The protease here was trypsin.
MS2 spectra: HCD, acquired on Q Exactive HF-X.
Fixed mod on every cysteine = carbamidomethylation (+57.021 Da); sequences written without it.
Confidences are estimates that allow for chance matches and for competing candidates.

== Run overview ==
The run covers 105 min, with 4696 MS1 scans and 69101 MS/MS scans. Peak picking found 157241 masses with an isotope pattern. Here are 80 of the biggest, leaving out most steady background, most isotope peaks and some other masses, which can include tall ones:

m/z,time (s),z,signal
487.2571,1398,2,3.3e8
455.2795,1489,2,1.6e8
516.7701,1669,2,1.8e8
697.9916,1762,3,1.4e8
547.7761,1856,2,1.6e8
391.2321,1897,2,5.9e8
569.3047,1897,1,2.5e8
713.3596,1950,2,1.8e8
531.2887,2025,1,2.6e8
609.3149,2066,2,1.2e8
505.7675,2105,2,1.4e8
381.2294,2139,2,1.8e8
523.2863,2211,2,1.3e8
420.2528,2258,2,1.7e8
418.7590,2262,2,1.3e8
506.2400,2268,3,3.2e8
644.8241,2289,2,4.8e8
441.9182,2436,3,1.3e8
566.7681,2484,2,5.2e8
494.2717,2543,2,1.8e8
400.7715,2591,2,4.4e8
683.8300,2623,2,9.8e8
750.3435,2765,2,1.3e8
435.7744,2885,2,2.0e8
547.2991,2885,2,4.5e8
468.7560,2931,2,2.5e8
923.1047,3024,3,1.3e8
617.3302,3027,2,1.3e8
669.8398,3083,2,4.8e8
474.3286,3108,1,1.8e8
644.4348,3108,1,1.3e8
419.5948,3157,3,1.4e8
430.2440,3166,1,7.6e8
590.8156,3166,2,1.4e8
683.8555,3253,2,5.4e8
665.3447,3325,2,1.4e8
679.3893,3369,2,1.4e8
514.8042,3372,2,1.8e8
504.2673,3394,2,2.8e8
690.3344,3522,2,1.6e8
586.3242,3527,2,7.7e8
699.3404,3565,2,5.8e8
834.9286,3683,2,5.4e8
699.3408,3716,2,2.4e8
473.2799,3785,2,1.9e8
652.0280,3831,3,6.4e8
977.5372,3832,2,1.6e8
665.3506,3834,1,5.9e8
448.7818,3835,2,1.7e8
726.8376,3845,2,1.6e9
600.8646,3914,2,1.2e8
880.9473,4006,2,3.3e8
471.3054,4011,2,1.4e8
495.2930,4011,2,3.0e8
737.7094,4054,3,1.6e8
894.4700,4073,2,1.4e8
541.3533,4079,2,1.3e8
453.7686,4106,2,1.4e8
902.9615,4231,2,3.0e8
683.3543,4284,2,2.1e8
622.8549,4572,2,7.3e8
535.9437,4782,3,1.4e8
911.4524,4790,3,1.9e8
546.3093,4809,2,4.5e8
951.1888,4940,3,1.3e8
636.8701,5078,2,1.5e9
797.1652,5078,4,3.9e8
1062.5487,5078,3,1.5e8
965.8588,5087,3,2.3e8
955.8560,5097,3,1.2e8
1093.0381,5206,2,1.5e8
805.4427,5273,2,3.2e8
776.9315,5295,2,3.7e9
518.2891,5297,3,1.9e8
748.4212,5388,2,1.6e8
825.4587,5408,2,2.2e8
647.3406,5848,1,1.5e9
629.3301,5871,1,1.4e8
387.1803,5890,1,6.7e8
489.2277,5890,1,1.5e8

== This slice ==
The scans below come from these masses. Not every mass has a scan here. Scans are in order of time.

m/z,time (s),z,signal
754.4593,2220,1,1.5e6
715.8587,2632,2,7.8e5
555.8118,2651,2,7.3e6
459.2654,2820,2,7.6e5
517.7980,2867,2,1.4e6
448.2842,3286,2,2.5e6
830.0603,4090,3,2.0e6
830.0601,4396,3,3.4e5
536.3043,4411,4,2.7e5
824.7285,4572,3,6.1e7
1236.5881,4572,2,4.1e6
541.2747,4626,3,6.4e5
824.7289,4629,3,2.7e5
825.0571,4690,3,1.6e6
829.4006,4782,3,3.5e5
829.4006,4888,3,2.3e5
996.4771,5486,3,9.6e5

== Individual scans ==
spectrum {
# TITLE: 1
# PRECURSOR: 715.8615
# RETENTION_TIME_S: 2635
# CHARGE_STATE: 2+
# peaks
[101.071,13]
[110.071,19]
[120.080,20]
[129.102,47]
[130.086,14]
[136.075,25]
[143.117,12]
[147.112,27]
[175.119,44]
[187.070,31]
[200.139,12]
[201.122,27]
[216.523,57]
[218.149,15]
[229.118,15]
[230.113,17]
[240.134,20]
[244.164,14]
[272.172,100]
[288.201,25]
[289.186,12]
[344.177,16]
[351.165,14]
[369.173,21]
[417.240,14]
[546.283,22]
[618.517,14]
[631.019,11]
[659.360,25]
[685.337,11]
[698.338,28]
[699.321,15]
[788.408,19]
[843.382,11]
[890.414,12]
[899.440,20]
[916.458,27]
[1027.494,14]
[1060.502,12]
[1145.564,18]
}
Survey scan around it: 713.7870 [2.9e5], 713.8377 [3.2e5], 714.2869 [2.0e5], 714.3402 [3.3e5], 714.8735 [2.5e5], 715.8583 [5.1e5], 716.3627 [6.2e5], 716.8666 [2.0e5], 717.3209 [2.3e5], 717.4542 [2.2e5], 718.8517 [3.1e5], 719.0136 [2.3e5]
Proposed sequence: EGVTQQEIEQAAK [firm]
Peak labels: 129.10: y1-H2O, 187.07: b2, 201.12: y2-NH3, 916.46: y8, 147.11: y1, 659.36: y6, 546.28: y5, 369.17: b4-H2O, 899.44: y8-NH3, 788.41: y7, 1145.56: y10, 218.15: y2, 417.24: y4, 1027.49: y9-NH3, 130.09: y1-NH3, 101.07: immonium Q, 289.19: y3, 200.14: y2-H2O

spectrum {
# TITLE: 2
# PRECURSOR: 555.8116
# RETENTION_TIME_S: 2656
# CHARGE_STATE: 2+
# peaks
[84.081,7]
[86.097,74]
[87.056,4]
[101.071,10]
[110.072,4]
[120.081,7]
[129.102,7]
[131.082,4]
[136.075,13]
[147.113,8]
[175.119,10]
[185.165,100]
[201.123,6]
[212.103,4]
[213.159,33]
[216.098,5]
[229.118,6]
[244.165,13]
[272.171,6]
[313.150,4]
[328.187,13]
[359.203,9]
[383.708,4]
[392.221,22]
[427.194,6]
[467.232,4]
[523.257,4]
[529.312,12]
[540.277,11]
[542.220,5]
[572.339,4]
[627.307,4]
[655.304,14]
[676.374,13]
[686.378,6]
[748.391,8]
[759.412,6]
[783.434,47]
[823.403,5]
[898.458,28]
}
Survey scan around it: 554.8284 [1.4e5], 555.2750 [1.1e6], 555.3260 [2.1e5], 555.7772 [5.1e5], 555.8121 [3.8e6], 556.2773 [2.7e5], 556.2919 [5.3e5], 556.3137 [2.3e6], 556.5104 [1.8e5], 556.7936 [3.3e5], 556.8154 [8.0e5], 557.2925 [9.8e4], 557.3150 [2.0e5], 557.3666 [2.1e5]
Proposed sequence: VIDPNTNLPK [firm]
Peak labels: 185.17: a2, 86.10: immonium L/I, 783.43: y7, 213.16: b2, 898.46: y8, 392.22: y7++, 244.17: y2, 328.19: b3, 540.28: int PNTNL, 147.11: y1, 129.10: y1-H2O, 84.08: immonium K-NH3, 229.12: int ID, 427.19: int PNTN, 686.38: y6, 201.12: int ID-CO, 216.10: int NT, 383.71: y7-NH3++, 212.10: int PN, 572.34: y5, 313.15: int PNT, 87.06: immonium N

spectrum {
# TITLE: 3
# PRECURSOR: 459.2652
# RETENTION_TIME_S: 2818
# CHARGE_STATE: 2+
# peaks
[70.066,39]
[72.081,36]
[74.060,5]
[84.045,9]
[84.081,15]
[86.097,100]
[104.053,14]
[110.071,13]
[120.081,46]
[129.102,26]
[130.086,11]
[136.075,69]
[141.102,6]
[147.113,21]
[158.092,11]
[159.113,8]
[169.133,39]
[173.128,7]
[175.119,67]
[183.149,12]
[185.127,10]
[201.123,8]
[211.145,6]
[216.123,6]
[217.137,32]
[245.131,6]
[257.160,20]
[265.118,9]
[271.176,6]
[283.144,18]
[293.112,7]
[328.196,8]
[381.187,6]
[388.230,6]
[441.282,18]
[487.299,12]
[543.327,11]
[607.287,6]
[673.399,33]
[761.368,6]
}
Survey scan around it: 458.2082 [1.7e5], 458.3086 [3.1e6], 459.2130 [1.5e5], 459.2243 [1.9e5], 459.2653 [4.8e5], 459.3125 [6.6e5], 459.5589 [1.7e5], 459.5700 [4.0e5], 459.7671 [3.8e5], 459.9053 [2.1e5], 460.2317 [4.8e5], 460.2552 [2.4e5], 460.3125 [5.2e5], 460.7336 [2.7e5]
Proposed sequence: LMSVVVNR [good]
Peak labels: 86.10: immonium L/I, 175.12: y1, 72.08: immonium V, 673.40: y6, 217.14: a2, 104.05: immonium M, 487.30: y4, 158.09: y1-NH3, 328.20: y6-H2O++, 388.23: y3, 245.13: b2

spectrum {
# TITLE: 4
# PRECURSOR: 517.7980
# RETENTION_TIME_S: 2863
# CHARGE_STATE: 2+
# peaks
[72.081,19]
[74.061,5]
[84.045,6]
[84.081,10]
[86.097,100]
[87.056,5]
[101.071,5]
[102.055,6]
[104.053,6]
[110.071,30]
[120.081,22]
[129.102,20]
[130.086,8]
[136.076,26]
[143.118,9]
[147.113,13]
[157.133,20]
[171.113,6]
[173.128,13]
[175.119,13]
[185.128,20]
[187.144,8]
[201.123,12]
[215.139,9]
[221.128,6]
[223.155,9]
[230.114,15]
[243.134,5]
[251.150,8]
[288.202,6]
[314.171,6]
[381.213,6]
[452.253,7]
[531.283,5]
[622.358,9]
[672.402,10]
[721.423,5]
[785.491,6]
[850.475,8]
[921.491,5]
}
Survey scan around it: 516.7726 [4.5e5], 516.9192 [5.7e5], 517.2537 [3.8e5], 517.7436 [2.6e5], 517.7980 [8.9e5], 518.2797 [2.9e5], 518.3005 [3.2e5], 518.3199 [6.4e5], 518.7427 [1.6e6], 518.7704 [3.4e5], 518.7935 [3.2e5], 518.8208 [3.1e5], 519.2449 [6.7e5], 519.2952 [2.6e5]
Proposed sequence: LAEVAVAYAK [firm]
Peak labels: 86.10: immonium L/I, 136.08: immonium Y, 185.13: b2, 129.10: y1-H2O, 157.13: a2, 72.08: immonium V, 147.11: y1, 201.12: y2-NH3, 84.08: immonium K-NH3, 622.36: y6, 143.12: int VA-CO, 130.09: y1-NH3, 850.48: y8, 452.25: y4, 84.05: immonium E-H2O, 102.06: immonium E, 381.21: y3, 171.11: int VA, 314.17: b3, 721.42: y7

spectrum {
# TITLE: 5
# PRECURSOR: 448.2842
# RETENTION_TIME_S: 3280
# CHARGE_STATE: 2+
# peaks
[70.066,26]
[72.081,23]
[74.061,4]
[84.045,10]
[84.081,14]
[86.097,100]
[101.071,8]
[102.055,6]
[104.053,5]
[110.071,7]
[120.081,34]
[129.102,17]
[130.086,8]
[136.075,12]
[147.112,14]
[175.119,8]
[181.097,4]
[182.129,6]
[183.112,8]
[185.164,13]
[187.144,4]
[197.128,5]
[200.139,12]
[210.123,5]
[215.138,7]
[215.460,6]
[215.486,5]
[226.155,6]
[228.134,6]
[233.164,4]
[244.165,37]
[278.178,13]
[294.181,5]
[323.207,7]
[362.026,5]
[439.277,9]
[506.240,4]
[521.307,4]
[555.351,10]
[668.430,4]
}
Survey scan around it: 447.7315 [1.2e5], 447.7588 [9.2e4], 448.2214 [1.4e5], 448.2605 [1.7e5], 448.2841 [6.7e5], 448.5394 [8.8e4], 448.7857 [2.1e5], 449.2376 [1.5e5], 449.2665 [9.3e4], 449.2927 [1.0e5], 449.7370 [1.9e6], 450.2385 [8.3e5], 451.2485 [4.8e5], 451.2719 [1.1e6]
Proposed sequence: QVLPTIPK [good]
Peak labels: 86.10: immonium L/I, 244.17: y2, 70.07: immonium P, 72.08: immonium V, 129.10: y1-H2O, 84.08: immonium K-NH3, 147.11: y1, 278.18: y5++, 200.14: a2, 555.35: y5, 84.05: immonium Q-NH3, 439.28: p-H2O++, 130.09: y1-NH3, 101.07: a1, 323.21: b3-H2O, 215.14: int TI, 228.13: b2, 226.16: y2-H2O, 210.12: b2-H2O, 197.13: int TI-H2O, 187.14: int TI-CO, 74.06: immonium T, 521.31: b5-H2O, 668.43: y6

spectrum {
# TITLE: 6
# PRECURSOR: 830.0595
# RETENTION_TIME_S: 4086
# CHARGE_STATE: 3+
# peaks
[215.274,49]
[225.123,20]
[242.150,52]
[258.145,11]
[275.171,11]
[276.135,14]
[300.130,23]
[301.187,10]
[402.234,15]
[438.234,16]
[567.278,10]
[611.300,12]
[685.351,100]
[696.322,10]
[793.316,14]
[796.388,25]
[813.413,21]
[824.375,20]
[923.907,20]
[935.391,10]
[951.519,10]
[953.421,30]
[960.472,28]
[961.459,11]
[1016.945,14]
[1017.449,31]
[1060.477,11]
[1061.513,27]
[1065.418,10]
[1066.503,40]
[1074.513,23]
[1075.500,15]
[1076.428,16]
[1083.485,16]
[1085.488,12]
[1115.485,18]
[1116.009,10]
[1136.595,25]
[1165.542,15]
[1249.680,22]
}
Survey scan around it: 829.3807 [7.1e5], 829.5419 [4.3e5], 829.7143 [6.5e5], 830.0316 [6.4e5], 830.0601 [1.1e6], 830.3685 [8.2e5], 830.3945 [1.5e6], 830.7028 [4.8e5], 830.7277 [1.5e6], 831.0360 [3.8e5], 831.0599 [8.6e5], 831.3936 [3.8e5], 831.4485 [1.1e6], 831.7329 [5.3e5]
Proposed sequence: LQQFFNHNM(ox)FVLEQEEYQK [good]
Peak labels: 242.15: b2, 1066.50: y8, 1017.45: b16-NH3++, 953.42: y7, 824.38: y6, 225.12: b2-NH3, 438.23: y3, 258.15: y2-NH3, 275.17: y2, 567.28: y4, 696.32: y5

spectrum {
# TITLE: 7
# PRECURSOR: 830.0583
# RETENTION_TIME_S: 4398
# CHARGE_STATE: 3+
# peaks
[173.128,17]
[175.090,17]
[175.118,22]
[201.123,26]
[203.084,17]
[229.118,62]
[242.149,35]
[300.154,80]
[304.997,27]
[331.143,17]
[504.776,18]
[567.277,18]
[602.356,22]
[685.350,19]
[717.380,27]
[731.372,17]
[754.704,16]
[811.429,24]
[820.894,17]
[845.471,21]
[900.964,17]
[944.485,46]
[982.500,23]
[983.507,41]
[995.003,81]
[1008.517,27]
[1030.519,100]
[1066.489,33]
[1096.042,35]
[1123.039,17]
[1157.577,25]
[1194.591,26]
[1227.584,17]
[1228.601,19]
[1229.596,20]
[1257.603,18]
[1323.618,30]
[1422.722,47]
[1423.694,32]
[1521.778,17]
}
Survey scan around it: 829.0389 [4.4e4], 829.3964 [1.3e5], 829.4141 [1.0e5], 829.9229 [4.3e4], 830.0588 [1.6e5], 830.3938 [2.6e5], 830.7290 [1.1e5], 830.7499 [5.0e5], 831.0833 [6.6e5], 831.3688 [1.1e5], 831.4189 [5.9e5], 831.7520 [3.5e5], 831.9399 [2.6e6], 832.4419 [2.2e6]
Same precursor as scan 6, but 5 min later. Recurring here: scan 6's b2, y4 and y8.
Proposed sequence: LQQFFNHNM(ox)FVLEQEEYQK [tentative]
Peak labels: 242.15: b2, 1066.49: y8, 1323.62: b10, 567.28: y4

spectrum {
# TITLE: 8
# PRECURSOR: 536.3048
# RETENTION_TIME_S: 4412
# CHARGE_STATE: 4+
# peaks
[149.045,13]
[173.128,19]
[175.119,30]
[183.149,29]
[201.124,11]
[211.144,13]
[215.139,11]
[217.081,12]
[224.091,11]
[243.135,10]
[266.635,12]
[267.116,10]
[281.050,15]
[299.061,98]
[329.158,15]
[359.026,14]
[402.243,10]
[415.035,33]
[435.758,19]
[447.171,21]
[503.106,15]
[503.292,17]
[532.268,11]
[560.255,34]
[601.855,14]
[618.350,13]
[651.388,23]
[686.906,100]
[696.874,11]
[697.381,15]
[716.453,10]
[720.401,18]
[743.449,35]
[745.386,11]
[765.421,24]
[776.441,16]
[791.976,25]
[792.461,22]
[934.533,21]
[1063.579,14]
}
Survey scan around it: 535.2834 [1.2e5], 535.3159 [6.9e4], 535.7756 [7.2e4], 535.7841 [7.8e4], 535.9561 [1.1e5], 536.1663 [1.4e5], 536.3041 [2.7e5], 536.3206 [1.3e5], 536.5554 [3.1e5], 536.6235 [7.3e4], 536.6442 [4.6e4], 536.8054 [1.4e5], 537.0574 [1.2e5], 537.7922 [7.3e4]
Proposed sequence: HGHDLPIAVFRPSIVGASLR [good]
Peak labels: 686.91: y13++, 743.45: y14++, 560.26: b5, 175.12: y1, 791.98: y15++, 651.39: y12++, 447.17: b4, 503.29: y5, 329.16: b6++, 601.86: y11++, 224.09: b4++

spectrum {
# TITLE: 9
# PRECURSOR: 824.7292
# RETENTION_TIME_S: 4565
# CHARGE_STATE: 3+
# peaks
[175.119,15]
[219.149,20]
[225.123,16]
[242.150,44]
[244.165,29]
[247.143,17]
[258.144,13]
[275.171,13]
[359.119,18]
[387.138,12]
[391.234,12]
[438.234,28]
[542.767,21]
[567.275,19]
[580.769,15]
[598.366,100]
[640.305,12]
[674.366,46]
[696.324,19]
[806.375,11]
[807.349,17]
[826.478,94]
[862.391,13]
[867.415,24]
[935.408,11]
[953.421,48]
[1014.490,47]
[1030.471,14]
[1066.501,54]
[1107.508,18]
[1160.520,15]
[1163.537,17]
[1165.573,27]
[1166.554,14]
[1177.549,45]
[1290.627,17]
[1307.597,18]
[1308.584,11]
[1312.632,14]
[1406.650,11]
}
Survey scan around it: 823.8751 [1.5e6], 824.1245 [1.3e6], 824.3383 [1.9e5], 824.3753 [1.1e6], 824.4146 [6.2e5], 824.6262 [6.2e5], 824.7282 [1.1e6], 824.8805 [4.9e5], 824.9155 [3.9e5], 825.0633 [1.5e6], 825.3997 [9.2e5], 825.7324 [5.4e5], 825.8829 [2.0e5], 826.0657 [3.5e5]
Relative to scan 6, this peptide measures about 15.99 Da lighter. Shared peaks include scan 6's b2, y2, y3, y4, y5, y7 and y8.
Proposed sequence: LQQFFNHNMFVLEQEEYQK [firm]
Peak labels: 1066.50: y8, 953.42: y7, 242.15: b2, 438.23: y3, 1165.57: y9, 219.15: int FV-CO, 567.28: y4, 696.32: y5, 1107.51: y17-NH3++, 1307.60: b10, 247.14: int FV, 807.35: y6-NH3, 1163.54: b18++, 225.12: b2-NH3, 1160.52: b9, 580.77: b9++, 1312.63: y10, 258.14: y2-NH3, 275.17: y2, 806.38: y6-H2O, 1406.65: b11, 935.41: y7-H2O

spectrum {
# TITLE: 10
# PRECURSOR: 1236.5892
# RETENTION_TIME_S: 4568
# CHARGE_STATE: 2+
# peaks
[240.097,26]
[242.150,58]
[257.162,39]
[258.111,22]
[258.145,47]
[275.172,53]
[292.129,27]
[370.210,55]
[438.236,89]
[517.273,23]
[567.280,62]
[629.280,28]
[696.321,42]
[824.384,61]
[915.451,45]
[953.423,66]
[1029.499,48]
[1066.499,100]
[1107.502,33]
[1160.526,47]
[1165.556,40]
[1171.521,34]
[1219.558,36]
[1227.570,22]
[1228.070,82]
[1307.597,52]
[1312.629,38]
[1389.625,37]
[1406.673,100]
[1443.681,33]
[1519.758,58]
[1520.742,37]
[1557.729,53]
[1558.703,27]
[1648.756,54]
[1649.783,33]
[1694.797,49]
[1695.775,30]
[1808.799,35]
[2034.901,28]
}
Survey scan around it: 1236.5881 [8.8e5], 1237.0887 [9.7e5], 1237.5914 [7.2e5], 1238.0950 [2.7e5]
The same neutral mass as scan 9, in a different charge state and at about the same time. The peaks in common include scan 9's y2, y3, y4, y5, y7, y8, y9 and y10.
Proposed sequence: LQQFFNHNMFVLEQEEYQK [firm]
Peak labels: 1406.67: b11, 1066.50: y8, 438.24: y3, 1228.07: p-NH3++, 953.42: y7, 567.28: y4, 824.38: y6, 1519.76: b12, 242.15: b2, 370.21: b3, 275.17: y2, 1557.73: y12, 1307.60: b10, 1694.80: y13, 1029.50: b8, 1160.53: b9, 258.15: y2-NH3, 915.45: b7, 696.32: y5, 1165.56: y9, 257.16: y2-H2O, 1312.63: y10, 1389.63: b11-NH3, 1808.80: y14, 1171.52: y18-NH3++, 1443.68: y11, 1107.50: y17-NH3++, 292.13: int YQ, 240.10: int EQ-H2O, 517.27: b4, 1227.57: p-H2O++, 258.11: int EQ

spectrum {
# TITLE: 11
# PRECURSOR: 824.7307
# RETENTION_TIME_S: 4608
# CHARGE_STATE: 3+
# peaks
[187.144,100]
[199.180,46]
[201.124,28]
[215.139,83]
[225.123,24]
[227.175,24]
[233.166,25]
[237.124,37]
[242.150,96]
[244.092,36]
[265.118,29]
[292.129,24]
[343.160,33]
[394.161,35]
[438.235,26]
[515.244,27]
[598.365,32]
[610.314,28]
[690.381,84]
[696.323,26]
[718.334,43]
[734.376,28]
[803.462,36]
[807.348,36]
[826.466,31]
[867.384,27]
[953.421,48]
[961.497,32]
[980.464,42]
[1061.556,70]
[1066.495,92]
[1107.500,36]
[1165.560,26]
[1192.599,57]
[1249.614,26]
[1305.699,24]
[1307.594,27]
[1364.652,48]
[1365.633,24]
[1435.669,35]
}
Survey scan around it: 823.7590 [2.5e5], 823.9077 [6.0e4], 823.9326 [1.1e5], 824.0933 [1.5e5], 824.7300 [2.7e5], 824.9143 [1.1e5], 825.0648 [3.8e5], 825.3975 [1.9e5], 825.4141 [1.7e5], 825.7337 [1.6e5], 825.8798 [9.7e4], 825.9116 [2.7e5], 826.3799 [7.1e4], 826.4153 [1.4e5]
The same precursor as scan 9. Recurring here: that scan's b2, b10, y3, y5, y7, y8 and y9.
Proposed sequence: LQQFFNHNMFVLEQEEYQK [good]
Peak labels: 242.15: b2, 1066.50: y8, 953.42: y7, 1107.50: y17-NH3++, 807.35: y6-NH3, 515.24: b8++, 1307.59: b10, 1165.56: y9, 696.32: y5, 438.24: y3, 225.12: b2-NH3

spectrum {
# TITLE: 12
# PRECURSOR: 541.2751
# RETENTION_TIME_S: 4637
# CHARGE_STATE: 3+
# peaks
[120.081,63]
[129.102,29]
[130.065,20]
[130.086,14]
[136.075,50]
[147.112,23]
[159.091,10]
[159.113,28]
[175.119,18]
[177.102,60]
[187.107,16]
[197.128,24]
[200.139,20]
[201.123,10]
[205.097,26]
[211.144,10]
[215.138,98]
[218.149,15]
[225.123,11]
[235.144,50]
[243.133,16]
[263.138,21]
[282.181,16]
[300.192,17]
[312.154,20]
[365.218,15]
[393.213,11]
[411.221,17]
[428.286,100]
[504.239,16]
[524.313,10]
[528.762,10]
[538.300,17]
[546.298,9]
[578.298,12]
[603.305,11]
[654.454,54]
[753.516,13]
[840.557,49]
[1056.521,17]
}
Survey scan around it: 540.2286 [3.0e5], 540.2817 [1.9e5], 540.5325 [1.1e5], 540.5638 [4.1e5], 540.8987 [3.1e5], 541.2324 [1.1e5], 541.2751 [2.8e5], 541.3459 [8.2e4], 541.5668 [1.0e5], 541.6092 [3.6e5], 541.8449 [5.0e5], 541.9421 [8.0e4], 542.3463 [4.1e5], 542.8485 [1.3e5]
Proposed sequence: not identified

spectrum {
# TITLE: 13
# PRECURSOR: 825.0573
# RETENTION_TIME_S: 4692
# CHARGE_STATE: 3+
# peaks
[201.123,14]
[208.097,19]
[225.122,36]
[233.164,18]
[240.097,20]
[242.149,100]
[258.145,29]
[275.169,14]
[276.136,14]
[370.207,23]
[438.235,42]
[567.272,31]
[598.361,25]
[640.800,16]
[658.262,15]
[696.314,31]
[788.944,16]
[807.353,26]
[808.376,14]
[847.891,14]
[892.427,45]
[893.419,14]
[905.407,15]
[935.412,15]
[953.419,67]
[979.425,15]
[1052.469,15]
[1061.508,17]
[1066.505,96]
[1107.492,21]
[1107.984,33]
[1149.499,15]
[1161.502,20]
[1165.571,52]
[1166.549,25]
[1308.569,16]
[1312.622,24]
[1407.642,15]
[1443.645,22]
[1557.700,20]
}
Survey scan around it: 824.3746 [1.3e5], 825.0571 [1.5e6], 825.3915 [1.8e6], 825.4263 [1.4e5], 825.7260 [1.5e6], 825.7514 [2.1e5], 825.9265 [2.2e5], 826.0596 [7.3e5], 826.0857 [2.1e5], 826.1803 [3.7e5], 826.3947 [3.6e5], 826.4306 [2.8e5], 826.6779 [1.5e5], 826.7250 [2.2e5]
Relative to scan 11, this peptide measures about 0.98 Da heavier. Recurring here: scan 11's b2, y3, y5, y7, y8 and y9. Shifted by that mass: scan 11's b10 to 1308.57.
Proposed sequence: LQQFFN(deam)HNMFVLEQEEYQK [good]
Peak labels: 242.15: b2, 1066.51: y8, 953.42: y7, 1165.57: y9, 438.24: y3, 225.12: b2-NH3, 1107.98: y17-NH3++, 567.27: y4, 696.31: y5, 258.15: y2-NH3, 807.35: y6-NH3, 1312.62: y10, 370.21: b3, 1443.65: y11, 1107.49: y17-H2O++, 1557.70: y12, 1161.50: b9, 1308.57: b10, 935.41: y7-H2O, 1407.64: b11, 905.41: y14++, 1052.47: y16++, 275.17: y2, 847.89: y13++

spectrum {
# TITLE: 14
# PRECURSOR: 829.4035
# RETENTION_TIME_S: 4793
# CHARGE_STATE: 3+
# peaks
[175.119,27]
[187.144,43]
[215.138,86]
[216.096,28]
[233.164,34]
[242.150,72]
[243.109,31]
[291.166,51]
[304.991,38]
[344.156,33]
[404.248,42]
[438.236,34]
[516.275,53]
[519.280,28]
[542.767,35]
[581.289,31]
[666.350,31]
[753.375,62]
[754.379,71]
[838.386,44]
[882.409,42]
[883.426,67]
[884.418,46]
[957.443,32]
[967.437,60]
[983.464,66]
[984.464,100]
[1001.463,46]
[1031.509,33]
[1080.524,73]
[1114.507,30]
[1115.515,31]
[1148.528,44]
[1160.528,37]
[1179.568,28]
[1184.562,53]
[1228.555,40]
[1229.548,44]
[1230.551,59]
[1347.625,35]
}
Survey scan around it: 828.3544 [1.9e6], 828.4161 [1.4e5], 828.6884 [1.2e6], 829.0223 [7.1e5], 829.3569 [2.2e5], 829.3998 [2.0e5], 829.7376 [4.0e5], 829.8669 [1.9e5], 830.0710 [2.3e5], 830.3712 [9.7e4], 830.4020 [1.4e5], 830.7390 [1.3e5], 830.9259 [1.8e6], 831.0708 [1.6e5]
Proposed sequence: LQQFFNHNMFVLEQEE(me)YQK [speculative]
Peak labels: 1080.52: y8, 242.15: b2, 967.44: y7, 838.39: y6, 1160.53: b9, 438.24: y3, 581.29: y4, 1114.51: y17-NH3++, 1179.57: y9

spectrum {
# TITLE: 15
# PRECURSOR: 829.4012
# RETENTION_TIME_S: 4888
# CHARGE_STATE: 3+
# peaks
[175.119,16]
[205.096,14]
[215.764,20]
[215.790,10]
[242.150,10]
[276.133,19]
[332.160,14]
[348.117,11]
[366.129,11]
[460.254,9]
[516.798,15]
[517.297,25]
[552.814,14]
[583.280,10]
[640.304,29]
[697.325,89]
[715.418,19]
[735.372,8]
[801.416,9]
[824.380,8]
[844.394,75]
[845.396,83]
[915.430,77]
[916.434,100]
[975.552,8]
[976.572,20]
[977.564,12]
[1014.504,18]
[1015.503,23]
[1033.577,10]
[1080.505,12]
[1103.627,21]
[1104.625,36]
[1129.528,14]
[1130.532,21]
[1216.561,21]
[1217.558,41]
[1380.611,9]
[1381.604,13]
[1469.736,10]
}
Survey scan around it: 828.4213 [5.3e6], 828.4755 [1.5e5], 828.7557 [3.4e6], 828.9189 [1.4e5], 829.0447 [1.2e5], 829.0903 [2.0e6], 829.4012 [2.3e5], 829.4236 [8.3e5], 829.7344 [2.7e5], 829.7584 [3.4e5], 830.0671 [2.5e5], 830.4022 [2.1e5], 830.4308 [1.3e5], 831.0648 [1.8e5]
Proposed sequence: unassigned

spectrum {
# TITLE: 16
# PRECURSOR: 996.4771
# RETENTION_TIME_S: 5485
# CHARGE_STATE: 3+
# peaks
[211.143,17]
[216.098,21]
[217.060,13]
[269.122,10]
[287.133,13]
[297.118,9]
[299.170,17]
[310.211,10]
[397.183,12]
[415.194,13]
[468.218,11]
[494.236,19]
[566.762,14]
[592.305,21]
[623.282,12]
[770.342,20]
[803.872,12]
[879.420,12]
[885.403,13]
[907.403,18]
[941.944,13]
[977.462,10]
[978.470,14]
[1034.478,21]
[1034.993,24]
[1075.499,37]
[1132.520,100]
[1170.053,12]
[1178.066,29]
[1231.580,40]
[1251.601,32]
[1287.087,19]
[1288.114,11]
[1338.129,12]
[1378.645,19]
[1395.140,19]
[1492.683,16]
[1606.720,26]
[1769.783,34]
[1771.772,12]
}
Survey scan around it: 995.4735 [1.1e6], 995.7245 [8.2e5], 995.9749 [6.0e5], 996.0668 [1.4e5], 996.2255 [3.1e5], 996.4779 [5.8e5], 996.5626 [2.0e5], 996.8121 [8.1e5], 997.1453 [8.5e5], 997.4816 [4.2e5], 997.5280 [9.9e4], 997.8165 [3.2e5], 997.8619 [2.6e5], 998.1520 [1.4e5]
Proposed sequence: AQNAAFNSINALYNNFVGPAHFESMTR via the M+3 peak [fair]; AQNAAFN(deam)SINALYNNFVGPAHFESMTR via the M+2 peak [speculative]; AQN(deam)AAFNSINALYNNFVGPAHFESMTR via the M+2 peak [speculative]
A deamidated peptide is hard to tell from a heavier isotope of the unmodified one.
Peak labels for the first candidate: 1132.52: y10, 1231.58: y11, 1075.50: y9, 1769.78: y15, 1606.72: y14, 1034.48: y18++, 770.34: y6, 1378.65: y12, 494.24: y4, 907.40: y7, 299.17: int INA, 1492.68: y13, 566.76: y10++, 885.40: y15++, 941.94: y16++, 623.28: y5, 803.87: y14++, 977.46: y17++, 297.12: b3-NH3

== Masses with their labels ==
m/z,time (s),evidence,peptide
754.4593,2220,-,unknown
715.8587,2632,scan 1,EGVTQQEIEQAAK
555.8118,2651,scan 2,VIDPNTNLPK
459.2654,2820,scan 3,LMSVVVNR
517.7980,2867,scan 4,LAEVAVAYAK
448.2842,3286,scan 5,QVLPTIPK
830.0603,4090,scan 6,LQQFFNHNM(ox)FVLEQEEYQK
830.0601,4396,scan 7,LQQFFNHNM(ox)FVLEQEEYQK (uncertain)
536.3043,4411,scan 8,HGHDLPIAVFRPSIVGASLR
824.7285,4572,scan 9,LQQFFNHNMFVLEQEEYQK
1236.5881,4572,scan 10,LQQFFNHNMFVLEQEEYQK
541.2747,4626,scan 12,unknown
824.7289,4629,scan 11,LQQFFNHNMFVLEQEEYQK
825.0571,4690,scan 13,LQQFFN(deam)HNMFVLEQEEYQK
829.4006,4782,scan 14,LQQFFNHNMFVLEQEE(me)YQK (only a guess)
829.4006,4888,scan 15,unknown
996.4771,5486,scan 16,AQNAAFNSINALYNNFVGPAHFESMTR via the M+3 peak (uncertain)